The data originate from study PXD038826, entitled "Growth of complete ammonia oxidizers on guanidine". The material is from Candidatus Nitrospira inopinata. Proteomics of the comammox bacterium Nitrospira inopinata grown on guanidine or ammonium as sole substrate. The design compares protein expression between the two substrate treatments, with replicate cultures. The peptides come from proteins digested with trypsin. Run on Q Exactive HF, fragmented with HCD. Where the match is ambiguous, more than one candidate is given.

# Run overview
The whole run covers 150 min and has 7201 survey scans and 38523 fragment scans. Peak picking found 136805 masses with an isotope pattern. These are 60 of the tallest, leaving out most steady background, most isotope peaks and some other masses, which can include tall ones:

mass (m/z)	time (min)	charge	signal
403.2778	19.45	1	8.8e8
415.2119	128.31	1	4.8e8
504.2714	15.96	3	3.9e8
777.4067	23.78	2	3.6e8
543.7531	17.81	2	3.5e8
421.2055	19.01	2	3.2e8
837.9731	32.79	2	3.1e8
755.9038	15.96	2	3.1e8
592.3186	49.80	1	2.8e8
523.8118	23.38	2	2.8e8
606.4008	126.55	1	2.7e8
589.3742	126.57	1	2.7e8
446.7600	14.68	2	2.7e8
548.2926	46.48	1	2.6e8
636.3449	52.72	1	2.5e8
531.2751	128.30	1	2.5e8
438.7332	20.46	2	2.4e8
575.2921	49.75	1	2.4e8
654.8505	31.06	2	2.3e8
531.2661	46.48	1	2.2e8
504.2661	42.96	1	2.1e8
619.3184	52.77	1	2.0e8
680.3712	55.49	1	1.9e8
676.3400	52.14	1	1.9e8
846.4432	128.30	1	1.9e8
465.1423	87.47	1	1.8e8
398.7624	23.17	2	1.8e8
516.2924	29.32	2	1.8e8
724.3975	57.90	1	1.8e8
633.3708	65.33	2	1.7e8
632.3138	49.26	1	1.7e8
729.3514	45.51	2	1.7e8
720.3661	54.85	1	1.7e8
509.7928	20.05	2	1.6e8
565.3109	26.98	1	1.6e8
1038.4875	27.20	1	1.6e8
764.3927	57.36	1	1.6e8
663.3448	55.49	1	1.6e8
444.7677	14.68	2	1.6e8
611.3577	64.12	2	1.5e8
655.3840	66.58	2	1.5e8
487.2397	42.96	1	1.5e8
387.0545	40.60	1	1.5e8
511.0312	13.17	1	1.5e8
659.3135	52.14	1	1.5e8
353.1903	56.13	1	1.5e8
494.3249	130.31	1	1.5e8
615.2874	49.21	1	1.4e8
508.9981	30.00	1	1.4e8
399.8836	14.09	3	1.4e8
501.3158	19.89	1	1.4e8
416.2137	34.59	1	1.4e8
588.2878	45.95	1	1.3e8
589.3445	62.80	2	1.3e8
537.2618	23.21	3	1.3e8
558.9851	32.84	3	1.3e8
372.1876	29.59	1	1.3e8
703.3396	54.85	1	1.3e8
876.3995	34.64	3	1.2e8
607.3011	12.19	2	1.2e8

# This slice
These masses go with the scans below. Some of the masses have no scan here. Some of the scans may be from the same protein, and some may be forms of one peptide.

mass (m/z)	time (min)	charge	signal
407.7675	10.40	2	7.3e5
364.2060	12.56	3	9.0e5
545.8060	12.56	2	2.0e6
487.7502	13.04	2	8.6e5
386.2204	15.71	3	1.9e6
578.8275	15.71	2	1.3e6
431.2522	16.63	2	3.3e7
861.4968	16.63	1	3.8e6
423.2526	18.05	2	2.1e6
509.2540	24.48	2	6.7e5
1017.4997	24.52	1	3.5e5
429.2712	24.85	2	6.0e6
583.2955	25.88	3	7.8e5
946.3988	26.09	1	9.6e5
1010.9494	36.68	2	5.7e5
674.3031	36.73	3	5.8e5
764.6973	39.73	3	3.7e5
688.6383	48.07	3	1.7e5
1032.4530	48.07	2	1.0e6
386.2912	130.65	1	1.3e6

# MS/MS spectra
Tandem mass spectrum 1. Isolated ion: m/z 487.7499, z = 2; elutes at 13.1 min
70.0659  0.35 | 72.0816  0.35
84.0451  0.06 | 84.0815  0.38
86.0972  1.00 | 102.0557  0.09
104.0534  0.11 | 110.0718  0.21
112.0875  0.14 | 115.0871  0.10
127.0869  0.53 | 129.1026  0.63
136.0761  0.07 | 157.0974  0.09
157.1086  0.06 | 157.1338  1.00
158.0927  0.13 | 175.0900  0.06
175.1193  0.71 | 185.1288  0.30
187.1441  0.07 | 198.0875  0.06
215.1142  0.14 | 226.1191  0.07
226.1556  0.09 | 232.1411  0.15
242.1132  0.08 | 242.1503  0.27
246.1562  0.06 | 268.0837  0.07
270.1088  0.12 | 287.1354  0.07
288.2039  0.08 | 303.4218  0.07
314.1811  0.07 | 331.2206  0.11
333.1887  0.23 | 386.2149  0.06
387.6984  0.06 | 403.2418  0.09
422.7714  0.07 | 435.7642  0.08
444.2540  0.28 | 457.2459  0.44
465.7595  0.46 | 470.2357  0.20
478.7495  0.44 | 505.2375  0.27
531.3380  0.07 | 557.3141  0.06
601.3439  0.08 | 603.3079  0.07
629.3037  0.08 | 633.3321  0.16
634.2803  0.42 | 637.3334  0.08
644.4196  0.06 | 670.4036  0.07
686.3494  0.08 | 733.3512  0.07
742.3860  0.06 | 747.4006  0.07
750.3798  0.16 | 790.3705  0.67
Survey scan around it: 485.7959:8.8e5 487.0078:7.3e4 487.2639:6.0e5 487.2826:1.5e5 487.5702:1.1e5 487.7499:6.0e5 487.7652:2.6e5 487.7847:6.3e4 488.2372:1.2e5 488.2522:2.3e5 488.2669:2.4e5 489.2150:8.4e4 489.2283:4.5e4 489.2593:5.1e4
Potential peptides:
#1 AIGVEGDSAR (99%)
Ions assigned:
72.0816	imm V
84.0451	imm E-18
86.0972	imm L/I
102.0557	imm E
112.0875	imm R-17
129.1026	internal GV-28
157.0974	internal GV
157.1086	y1-18
157.1338	a2
158.0927	y1-17
175.1193	y1
185.1288	b2
242.1503	b3
246.1562	y2
333.1887	y3
478.7495	p-18^2
505.2375	y5
634.2803	y6
733.3512	y7
790.3705	y8

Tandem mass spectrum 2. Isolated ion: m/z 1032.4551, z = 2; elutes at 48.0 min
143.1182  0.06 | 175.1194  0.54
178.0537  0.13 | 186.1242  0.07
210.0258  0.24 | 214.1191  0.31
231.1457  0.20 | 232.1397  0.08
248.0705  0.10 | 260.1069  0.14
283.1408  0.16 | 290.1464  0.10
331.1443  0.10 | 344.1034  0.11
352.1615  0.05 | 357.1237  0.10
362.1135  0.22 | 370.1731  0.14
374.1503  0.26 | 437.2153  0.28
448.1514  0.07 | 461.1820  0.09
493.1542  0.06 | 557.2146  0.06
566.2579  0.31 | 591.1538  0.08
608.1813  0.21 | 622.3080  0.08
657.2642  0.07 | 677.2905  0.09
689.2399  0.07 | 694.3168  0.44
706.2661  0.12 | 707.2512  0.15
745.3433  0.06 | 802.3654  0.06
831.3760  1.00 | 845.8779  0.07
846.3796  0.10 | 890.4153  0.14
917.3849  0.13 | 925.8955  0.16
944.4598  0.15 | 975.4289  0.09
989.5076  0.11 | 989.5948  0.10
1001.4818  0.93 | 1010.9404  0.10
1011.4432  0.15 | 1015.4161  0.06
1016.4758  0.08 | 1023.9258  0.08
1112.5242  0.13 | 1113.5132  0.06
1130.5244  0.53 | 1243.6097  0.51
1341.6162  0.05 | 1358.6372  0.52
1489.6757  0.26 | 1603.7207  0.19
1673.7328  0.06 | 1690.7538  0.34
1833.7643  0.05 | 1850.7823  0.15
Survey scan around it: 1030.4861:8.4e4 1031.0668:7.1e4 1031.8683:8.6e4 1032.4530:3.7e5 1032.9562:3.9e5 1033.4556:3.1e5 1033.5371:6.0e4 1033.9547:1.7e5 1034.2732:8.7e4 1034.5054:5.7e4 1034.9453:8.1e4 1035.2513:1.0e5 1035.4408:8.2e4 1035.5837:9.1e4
Potential peptides:
#1 [Carbamyl]-AVC[Carbamidomethyl]SNMDLEGIHQEFDR (85%)
Ions assigned:
175.1194	y1
186.1242	a2
214.1191	b2
248.0705	internal C[Carbamidomethyl]S
260.1069	internal VC[Carbamidomethyl]
290.1464	y2
344.1034	internal C[Carbamidomethyl]SN-18
362.1135	internal C[Carbamidomethyl]SN
374.1503	b3
437.2153	y3
448.1514	internal SNMD
461.1820	b4
493.1542	internal C[Carbamidomethyl]SNM
557.2146	b5-18
566.2579	y4
622.3080	y10^2
677.2905	y5-17
689.2399	b6-17
694.3168	y5
706.2661	b6
745.3433	y12^2
802.3654	y13^2
831.3760	y6
845.8779	y14^2
846.3796	y14^2+i
917.3849	y15-17^2
925.8955	y15^2
944.4598	y7
975.4289	y16^2
1001.4818	y8
1112.5242	y9-18
1130.5244	y9
1243.6097	y10
1341.6162	y11-17
1358.6372	y11
1489.6757	y12
1603.7207	y13
1673.7328	y14-17
1690.7538	y14
1833.7643	y15-17
1850.7823	y15

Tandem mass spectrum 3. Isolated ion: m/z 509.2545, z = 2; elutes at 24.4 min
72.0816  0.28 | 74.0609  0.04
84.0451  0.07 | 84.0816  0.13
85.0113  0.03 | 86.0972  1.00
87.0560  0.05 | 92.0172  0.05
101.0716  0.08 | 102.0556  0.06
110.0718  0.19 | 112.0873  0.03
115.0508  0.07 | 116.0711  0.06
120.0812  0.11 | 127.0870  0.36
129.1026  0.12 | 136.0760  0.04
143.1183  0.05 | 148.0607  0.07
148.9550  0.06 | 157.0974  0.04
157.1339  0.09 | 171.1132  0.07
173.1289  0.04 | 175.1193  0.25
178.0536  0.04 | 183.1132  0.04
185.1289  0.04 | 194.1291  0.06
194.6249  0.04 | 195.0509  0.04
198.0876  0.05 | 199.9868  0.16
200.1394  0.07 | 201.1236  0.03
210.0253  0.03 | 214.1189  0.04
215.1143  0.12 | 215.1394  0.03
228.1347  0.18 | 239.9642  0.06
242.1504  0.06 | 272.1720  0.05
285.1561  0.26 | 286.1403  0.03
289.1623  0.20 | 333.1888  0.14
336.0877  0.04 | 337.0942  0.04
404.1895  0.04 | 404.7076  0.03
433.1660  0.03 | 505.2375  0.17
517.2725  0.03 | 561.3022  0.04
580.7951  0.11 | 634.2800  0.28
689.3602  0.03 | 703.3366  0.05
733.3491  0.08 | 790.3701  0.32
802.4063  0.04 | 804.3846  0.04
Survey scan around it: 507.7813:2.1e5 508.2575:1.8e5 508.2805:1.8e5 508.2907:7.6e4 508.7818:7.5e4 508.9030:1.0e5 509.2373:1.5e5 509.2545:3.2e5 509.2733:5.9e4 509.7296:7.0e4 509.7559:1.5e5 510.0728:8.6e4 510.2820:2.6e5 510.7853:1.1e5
Compared with scan 1, the neutral mass is about 43.01 Da heavier. Shared peaks include scan 1's y1, y3, y5, y6, y7 and y8. Shifted by that mass: that scan's b2 to 228.1347, b3 to 285.1561.
Potential peptides:
#1 [Carbamyl]-AIGVEGDSAR (85%)
Ions assigned:
72.0816	imm V
84.0451	imm E-18
86.0972	imm L/I
87.0560	a1
102.0556	imm E
112.0873	imm R-17
115.0508	b1
129.1026	internal GV-28
143.1183	internal IG-28
157.0974	internal GV
171.1132	internal IG
175.1193	y1
200.1394	a2
228.1347	b2
285.1561	b3
286.1403	internal GVE
333.1888	y3
505.2375	y5
634.2800	y6
733.3491	y7
790.3701	y8

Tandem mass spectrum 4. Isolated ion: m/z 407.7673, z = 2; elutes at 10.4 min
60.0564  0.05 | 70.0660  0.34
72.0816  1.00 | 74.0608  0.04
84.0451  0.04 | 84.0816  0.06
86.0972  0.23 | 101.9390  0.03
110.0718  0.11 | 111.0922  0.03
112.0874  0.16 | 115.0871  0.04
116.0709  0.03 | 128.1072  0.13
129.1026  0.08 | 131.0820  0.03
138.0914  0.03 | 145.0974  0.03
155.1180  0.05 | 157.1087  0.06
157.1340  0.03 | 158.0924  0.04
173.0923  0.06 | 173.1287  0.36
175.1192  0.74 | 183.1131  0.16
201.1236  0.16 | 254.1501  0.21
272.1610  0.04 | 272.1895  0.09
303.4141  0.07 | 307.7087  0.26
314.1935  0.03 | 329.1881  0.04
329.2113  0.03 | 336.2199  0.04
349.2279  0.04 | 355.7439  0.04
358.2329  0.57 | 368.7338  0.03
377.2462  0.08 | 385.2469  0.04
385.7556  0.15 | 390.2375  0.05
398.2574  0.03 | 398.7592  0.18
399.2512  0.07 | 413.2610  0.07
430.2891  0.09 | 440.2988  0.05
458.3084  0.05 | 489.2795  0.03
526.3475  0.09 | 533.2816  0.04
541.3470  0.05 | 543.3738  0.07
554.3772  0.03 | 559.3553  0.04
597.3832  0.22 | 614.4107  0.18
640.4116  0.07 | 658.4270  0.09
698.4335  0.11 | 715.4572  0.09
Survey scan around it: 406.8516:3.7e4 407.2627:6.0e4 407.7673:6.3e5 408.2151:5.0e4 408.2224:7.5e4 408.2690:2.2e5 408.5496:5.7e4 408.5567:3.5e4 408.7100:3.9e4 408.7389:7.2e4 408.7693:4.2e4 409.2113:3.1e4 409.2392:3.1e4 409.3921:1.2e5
Potential peptides:
#1 VTAIVRR (99%)
Ions assigned:
72.0816	imm V
74.0608	imm T
86.0972	imm L/I
112.0874	imm R-17
145.0974	internal TA-28
157.1087	y1-18
158.0924	y1-17
173.0923	internal TA
173.1287	a2
175.1192	y1
183.1131	b2-18
201.1236	b2
254.1501	b3-18
272.1610	b3
272.1895	y4^2
307.7087	y5^2
314.1935	y2-17
349.2279	y6-18^2
358.2329	y6^2
385.2469	b4
398.7592	p-18^2
399.2512	p-17^2
413.2610	y3-17
430.2891	y3
440.2988	internal AIVR
526.3475	y4-17
543.3738	y4
597.3832	y5-17
614.4107	y5
640.4116	b6
698.4335	y6-17
715.4572	y6

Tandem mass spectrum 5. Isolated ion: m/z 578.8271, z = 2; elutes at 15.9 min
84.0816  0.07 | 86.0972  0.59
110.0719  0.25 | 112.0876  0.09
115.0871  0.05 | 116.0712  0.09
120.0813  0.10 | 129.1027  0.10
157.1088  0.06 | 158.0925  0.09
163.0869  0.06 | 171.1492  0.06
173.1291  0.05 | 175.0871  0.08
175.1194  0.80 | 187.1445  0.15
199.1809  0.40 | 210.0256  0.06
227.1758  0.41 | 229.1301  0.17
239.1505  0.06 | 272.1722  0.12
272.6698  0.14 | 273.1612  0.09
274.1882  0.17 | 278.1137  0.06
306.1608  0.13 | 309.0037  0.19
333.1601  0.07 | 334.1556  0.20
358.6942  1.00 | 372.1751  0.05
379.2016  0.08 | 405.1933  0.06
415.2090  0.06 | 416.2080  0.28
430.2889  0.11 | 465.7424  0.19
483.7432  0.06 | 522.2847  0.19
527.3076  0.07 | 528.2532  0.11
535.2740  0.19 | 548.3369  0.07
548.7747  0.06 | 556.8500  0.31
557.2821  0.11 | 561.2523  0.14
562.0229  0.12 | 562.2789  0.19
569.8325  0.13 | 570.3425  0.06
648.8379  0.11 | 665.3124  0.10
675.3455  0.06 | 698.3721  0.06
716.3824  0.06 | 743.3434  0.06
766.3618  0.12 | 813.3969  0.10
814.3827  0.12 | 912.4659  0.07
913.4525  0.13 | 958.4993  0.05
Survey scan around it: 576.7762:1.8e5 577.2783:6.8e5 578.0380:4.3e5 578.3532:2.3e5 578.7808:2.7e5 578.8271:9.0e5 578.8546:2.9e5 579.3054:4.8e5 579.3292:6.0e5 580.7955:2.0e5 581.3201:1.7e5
Potential peptides:
#1 ILVDGN[Deamidated]NRVR (90%)
Ions assigned:
86.0972	imm L/I
112.0876	imm R-17
157.1088	y1-18
158.0925	y1-17
175.1194	y1
199.1809	a2
227.1758	b2
274.1882	y2
358.6942	y6^2
416.2080	y7^2
430.2889	y3
465.7424	y8^2
522.2847	y9^2
527.3076	y4-17
716.3824	y6
813.3969	y7-18
814.3827	y7-17
912.4659	y8-18
913.4525	y8-17

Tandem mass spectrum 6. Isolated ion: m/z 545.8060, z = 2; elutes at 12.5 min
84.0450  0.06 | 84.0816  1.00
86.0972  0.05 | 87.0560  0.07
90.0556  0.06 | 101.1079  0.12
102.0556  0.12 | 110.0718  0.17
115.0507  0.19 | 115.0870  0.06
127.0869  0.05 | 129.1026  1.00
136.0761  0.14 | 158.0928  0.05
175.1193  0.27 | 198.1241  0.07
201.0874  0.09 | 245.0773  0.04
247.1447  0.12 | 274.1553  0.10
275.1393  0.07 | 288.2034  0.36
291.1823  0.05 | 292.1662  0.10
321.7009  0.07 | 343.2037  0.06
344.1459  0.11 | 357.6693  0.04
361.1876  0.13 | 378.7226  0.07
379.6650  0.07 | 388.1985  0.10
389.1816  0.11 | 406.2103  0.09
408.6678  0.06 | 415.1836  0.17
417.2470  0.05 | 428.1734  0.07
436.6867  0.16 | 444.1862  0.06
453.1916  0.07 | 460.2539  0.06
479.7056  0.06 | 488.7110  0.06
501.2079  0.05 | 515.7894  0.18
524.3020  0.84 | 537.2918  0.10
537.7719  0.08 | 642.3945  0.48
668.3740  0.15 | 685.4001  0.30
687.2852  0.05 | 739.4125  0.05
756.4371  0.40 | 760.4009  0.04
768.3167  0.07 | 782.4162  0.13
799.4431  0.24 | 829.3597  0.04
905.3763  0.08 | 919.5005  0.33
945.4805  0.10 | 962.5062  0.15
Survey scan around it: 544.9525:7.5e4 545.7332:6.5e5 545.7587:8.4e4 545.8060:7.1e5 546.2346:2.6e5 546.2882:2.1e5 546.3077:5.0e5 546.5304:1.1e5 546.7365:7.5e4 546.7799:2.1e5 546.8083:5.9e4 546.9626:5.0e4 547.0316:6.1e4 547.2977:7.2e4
Potential peptides:
#1 KYNPK[Carbamyl]EIR (85%)
Ions assigned:
84.0450	imm E-18
84.0816	imm K-17
86.0972	imm L/I
87.0560	imm N
101.1079	a1
102.0556	imm E
136.0761	imm Y
158.0928	y1-17
175.1193	y1
274.1553	b2-18
275.1393	b2-17
288.2034	y2
292.1662	b2
343.2037	y5^2
388.1985	b3-18
389.1816	b3-17
406.2103	b3
417.2470	y3
537.2918	p-17^2
668.3740	y5-17
685.4001	y5
782.4162	y6-17
799.4431	y6
945.4805	y7-17
962.5062	y7

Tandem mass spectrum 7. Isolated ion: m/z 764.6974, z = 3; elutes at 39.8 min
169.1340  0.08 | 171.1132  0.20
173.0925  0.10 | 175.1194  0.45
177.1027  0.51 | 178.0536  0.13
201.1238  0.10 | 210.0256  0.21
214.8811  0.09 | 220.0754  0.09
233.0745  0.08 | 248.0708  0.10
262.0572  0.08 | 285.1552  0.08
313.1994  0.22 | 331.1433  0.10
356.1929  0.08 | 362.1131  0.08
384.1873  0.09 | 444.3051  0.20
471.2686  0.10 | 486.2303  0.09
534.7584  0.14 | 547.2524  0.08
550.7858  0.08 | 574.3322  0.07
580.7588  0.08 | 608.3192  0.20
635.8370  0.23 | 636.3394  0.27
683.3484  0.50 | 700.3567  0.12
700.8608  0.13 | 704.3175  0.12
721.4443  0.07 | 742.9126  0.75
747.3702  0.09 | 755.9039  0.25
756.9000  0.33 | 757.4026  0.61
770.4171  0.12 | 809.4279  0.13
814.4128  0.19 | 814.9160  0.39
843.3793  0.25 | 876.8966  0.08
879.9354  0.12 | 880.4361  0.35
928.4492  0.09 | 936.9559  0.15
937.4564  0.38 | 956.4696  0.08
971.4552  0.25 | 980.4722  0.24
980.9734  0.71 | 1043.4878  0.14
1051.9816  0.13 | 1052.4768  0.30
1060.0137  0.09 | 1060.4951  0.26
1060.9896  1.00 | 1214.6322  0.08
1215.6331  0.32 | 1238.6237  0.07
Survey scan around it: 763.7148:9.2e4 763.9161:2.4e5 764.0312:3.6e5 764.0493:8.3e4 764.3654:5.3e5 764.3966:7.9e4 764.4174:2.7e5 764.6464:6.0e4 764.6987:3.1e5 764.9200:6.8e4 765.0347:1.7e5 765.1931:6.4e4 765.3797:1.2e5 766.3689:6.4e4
Potential peptides:
#1 AVC[Carbamidomethyl]SNMDLEGIHQEFDRIR at M+2 (90%)
#2 AVC[Carbamidomethyl]SN[Deamidated]MDLEGIHQEFDRIR at M+1 (5%)
A deamidated peptide is hard to tell from a heavier isotope of the unmodified one.
Ions assigned (best match):
171.1132	b2
175.1194	y1
331.1433	b3
362.1131	internal C[Carbamidomethyl]SN
444.3051	y3
550.7858	y8^2
635.8370	y10^2
636.3394	y10^2+i
700.3567	y11^2
700.8608	y11^2+i
756.9000	y12^2
757.4026	y12^2+i
814.4128	y13^2
814.9160	y13^2+i
879.9354	y14^2
880.4361	y14^2+i
928.4492	y15-17^2
936.9559	y15^2
937.4564	y15^2+i
980.4722	y16^2
980.9734	y16^2+i
1051.9816	y17-17^2
1052.4768	y17-17^2+i
1060.4951	y17^2
1060.9896	y17^2+i

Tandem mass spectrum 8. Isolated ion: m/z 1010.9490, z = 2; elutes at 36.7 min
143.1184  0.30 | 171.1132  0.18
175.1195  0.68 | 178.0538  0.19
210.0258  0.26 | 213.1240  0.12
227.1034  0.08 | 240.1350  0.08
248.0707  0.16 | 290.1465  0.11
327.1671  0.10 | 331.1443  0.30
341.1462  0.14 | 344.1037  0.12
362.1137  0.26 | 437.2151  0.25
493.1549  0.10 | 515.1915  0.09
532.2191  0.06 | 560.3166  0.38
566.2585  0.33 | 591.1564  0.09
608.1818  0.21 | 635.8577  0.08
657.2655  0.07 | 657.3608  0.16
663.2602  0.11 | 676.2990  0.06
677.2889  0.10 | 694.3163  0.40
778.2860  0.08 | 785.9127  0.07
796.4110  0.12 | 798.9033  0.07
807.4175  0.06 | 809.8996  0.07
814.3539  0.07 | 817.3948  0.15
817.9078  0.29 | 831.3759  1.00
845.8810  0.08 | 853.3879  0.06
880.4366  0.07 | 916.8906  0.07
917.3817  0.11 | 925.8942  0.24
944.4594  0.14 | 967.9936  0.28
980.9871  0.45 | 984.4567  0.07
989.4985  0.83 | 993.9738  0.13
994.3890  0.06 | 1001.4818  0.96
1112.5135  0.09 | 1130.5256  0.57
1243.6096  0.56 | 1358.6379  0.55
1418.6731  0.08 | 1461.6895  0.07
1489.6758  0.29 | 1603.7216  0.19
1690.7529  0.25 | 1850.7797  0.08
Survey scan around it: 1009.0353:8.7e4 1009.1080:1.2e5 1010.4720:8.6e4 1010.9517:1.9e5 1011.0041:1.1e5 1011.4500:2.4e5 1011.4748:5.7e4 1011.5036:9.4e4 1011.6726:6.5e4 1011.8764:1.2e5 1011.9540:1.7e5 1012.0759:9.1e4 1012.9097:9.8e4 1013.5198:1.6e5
Against scan 2, the neutral mass is about 43.01 Da lighter. Shared peaks include scan 2's y10, y11, y12, y13, y14, y14^2, y15 and y15^2. Moved by the same mass: scan 2's b2 to 171.1132, b3 to 331.1443, b6 to 663.2602.
Potential peptides:
#1 AVC[Carbamidomethyl]SNMDLEGIHQEFDR (99%)
Ions assigned:
143.1184	a2
171.1132	b2
175.1195	y1
248.0707	internal C[Carbamidomethyl]S
290.1465	y2
331.1443	b3
344.1037	internal C[Carbamidomethyl]SN-18
362.1137	internal C[Carbamidomethyl]SN
437.2151	y3
493.1549	internal C[Carbamidomethyl]SNM
515.1915	b5-17
532.2191	b5
566.2585	y4
663.2602	b6
677.2889	y5-17
694.3163	y5
778.2860	b7
814.3539	y6-17
831.3759	y6
845.8810	y14^2
916.8906	y15-18^2
917.3817	y15-17^2
925.8942	y15^2
944.4594	y7
984.4567	y8-17
1001.4818	y8
1112.5135	y9-18
1130.5256	y9
1243.6096	y10
1358.6379	y11
1489.6758	y12
1603.7216	y13
1690.7529	y14
1850.7797	y15

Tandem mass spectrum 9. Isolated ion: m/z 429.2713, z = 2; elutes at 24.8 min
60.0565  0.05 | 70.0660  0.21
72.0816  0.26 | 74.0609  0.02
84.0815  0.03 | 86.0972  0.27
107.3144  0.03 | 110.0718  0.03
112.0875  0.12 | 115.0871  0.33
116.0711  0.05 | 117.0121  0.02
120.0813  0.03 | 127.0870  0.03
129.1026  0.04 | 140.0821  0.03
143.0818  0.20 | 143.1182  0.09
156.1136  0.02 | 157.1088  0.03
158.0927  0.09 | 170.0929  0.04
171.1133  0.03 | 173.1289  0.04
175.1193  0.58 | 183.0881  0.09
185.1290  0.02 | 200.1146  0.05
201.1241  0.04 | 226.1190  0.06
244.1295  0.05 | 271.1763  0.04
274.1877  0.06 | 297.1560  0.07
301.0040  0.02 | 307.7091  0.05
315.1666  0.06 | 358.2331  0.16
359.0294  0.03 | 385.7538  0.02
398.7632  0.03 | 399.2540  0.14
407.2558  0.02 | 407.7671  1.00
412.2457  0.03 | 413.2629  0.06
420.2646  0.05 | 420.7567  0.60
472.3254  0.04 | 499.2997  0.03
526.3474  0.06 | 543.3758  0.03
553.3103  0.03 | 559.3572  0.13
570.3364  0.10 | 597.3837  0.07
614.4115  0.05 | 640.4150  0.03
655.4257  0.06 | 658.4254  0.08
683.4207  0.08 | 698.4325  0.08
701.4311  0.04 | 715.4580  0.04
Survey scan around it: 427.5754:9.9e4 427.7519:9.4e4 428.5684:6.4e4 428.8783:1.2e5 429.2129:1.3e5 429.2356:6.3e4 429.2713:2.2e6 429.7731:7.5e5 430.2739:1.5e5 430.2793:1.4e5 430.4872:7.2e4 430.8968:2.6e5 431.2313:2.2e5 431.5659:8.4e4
Relative to scan 4, the neutral mass is about 43.01 Da heavier. Shared peaks include scan 4's y1, y4, y5, y5^2, y6 and y6^2. Moved by the same mass: scan 4's b2 to 244.1295, b3 to 315.1666, b6 to 683.4207.
Potential peptides:
#1 [Carbamyl]-VTAIVRR (90%)
Ions assigned:
72.0816	imm V
74.0609	imm T
86.0972	imm L/I
112.0875	imm R-17
115.0871	a1
143.0818	b1
157.1088	y1-18
158.0927	y1-17
175.1193	y1
185.1290	internal AI
226.1190	b2-18
244.1295	b2
297.1560	b3-18
307.7091	y5^2
315.1666	b3
358.2331	y6^2
413.2629	y3-17
420.2646	p-18^2
420.7567	p-17^2
526.3474	y4-17
543.3758	y4
597.3837	y5-17
614.4115	y5
655.4257	a6
683.4207	b6
698.4325	y6-17
715.4580	y6

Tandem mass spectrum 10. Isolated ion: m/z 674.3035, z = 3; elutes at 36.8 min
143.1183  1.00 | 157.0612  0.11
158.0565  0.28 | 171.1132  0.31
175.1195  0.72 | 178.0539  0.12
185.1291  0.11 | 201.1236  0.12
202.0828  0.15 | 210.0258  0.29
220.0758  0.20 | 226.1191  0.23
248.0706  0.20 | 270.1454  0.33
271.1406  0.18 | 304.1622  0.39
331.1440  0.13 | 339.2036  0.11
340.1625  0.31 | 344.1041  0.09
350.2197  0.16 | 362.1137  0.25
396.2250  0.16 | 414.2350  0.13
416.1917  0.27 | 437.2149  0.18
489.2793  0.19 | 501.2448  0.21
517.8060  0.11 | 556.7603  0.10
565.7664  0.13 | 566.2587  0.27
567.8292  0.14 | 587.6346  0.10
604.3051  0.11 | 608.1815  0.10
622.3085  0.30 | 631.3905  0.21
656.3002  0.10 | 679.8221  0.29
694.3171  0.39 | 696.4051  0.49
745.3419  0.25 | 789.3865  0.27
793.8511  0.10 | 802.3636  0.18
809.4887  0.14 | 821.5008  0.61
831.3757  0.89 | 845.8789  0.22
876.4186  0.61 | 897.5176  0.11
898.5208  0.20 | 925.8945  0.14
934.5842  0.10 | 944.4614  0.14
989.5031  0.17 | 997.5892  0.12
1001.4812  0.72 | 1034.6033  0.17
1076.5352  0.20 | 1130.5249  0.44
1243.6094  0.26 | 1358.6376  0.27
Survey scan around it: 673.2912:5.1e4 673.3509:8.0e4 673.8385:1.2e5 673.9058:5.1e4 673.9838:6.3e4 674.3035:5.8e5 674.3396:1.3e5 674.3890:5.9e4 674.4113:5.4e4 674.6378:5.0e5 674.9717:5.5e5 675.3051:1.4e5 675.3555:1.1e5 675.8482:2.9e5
The same neutral mass as scan 8, in a different charge state and at about the same time. The peaks in common include scan 8's y6, y7, y8, y9, y10, y11, y14^2 and y15^2.
Potential peptides:
#1 AVC[Carbamidomethyl]SNMDLEGIHQEFDR (99%)
Ions assigned:
143.1183	a2
171.1132	b2
175.1195	y1
202.0828	internal SN
220.0758	internal C[Carbamidomethyl]S-28
248.0706	internal C[Carbamidomethyl]S
331.1440	b3
344.1041	internal C[Carbamidomethyl]SN-18
362.1137	internal C[Carbamidomethyl]SN
416.1917	y6^2
437.2149	y3
501.2448	y8^2
556.7603	y9-18^2
565.7664	y9^2
566.2587	y4
622.3085	y10^2
679.8221	y11^2
694.3171	y5
745.3419	y12^2
793.8511	y13-17^2
802.3636	y13^2
831.3757	y6
845.8789	y14^2
925.8945	y15^2
944.4614	y7
1001.4812	y8
1130.5249	y9
1243.6094	y10
1358.6376	y11

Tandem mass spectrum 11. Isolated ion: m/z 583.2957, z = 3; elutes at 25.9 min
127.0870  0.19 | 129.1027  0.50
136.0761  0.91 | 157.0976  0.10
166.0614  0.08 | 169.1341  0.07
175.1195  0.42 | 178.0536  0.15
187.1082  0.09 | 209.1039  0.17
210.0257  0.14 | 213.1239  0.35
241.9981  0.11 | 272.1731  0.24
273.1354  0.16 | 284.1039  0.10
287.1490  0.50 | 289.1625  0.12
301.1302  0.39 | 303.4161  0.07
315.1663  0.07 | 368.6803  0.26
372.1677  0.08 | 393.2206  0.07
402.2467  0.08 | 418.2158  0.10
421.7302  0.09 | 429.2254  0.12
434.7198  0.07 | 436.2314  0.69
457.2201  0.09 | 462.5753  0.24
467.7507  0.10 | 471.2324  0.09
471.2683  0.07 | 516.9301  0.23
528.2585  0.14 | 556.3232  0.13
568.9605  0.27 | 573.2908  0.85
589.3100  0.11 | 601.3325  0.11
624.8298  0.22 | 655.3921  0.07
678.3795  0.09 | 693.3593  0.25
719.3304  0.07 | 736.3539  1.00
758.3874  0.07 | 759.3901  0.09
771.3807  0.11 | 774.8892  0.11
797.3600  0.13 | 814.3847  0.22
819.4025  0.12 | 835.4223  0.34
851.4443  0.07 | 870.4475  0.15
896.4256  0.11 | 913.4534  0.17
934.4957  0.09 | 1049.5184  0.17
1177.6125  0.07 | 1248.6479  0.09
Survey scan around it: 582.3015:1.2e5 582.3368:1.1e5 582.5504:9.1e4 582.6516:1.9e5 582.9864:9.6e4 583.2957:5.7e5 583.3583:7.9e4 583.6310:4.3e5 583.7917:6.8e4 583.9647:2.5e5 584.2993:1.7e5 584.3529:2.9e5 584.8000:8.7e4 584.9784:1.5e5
Potential peptides:
#1 [Carbamyl]-GVYHAKDVVYHFNR (85%)
Ions assigned:
136.0761	imm Y
175.1195	y1
209.1039	internal HA
273.1354	internal YH-28
287.1490	y4^2
289.1625	y2
301.1302	internal YH
315.1663	internal AKD
368.6803	y5^2
372.1677	internal YHA
418.2158	y6^2
436.2314	y3
462.5753	y11^3
467.7507	y7^2
471.2324	internal VYHA
516.9301	y12^3
573.2908	y4
589.3100	y9^2
624.8298	y10^2
693.3593	y11^2
719.3304	y5-17
736.3539	y5
774.8892	y12^2
797.3600	b7-17
814.3847	b7
835.4223	y6
896.4256	b8-17
913.4534	b8
934.4957	y7
1049.5184	y8
1177.6125	y9
1248.6479	y10

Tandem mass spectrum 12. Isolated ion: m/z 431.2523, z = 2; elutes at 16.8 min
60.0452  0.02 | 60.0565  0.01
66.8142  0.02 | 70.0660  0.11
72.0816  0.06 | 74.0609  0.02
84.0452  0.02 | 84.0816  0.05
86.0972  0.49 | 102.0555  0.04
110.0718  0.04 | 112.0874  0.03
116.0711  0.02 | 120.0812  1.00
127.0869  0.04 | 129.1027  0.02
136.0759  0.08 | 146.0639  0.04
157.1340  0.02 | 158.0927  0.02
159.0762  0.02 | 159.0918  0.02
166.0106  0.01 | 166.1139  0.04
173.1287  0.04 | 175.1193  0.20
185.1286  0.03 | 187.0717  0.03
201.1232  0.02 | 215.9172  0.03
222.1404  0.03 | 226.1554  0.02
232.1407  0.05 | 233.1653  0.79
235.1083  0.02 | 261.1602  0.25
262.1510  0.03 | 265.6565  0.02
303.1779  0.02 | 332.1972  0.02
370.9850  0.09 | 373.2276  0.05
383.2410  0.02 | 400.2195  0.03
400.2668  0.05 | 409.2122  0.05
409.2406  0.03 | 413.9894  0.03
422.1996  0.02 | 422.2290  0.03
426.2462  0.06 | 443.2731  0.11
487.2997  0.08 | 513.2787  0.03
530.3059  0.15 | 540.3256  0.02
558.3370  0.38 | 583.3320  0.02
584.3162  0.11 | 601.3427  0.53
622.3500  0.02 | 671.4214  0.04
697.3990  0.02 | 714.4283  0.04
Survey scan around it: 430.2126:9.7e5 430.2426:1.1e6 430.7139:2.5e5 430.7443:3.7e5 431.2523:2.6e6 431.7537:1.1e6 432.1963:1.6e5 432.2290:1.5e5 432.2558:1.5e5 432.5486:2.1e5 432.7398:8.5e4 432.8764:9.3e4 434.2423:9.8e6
Potential peptides:
#1 FLASPK[Carbamyl]R (85%)
Ions assigned:
60.0452	imm S
70.0660	imm P
86.0972	imm L/I
112.0874	imm R-17
120.0812	imm F
157.1340	internal LA-28
158.0927	y1-17
159.0762	internal AS
175.1193	y1
185.1286	internal LA
233.1653	a2
261.1602	b2
265.6565	y4^2
332.1972	b3
426.2462	y3-17
443.2731	y3
513.2787	y4-17
530.3059	y4
583.3320	y5-18
584.3162	y5-17
601.3427	y5
697.3990	y6-17
714.4283	y6

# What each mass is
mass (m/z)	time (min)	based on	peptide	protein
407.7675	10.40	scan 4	VTAIVRR	Putative Ferredoxin-NADP(+) reductase (A0A0S4KTH1)
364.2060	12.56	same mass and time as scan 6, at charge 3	KYNPK[Carbamyl]EIR	Putative Ferredoxin-NADP(+) reductase (A0A0S4KTH1)
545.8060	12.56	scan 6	KYNPK[Carbamyl]EIR	Putative Ferredoxin-NADP(+) reductase (A0A0S4KTH1)
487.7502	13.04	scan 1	AIGVEGDSAR	Putative Ferredoxin-NADP(+) reductase (A0A0S4KTH1)
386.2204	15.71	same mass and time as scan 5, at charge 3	ILVDGN[Deamidated]NRVR	Putative Ferredoxin-NADP(+) reductase (A0A0S4KTH1)
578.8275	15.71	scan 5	ILVDGN[Deamidated]NRVR	Putative Ferredoxin-NADP(+) reductase (A0A0S4KTH1)
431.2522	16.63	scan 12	FLASPK[Carbamyl]R	Putative Ferredoxin-NADP(+) reductase (A0A0S4KTH1)
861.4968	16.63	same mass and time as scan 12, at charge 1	FLASPK[Carbamyl]R	Putative Ferredoxin-NADP(+) reductase (A0A0S4KTH1)
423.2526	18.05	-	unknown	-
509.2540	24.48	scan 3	[Carbamyl]-AIGVEGDSAR	Putative Ferredoxin-NADP(+) reductase (A0A0S4KTH1)
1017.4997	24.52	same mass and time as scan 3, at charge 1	[Carbamyl]-AIGVEGDSAR	Putative Ferredoxin-NADP(+) reductase (A0A0S4KTH1)
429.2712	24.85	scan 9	[Carbamyl]-VTAIVRR	Putative Ferredoxin-NADP(+) reductase (A0A0S4KTH1)
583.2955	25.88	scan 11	[Carbamyl]-GVYHAKDVVYHFNR	Putative Ferredoxin-NADP(+) reductase (A0A0S4KTH1)
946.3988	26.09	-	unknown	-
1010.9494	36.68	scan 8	AVC[Carbamidomethyl]SNMDLEGIHQEFDR	Putative Ferredoxin-NADP(+) reductase (A0A0S4KTH1)
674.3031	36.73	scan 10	AVC[Carbamidomethyl]SNMDLEGIHQEFDR	Putative Ferredoxin-NADP(+) reductase (A0A0S4KTH1)
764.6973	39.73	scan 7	AVC[Carbamidomethyl]SNMDLEGIHQEFDRIR at M+2	Putative Ferredoxin-NADP(+) reductase (A0A0S4KTH1)
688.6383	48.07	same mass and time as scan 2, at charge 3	[Carbamyl]-AVC[Carbamidomethyl]SNMDLEGIHQEFDR	Putative Ferredoxin-NADP(+) reductase (A0A0S4KTH1)
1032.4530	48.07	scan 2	[Carbamyl]-AVC[Carbamidomethyl]SNMDLEGIHQEFDR	Putative Ferredoxin-NADP(+) reductase (A0A0S4KTH1)
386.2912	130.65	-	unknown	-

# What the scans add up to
- Scans 1, 2, 3, 4, 5, 6, 7, 8, 9, 10, 11 and 12: 8 peptides of Putative Ferredoxin-NADP(+) reductase (NITINOP_2791, A0A0S4KTH1, Candidatus Nitrospira). These scans cover residues 111-134, 174-180, 186-212 and 249-265 of its 450 residues.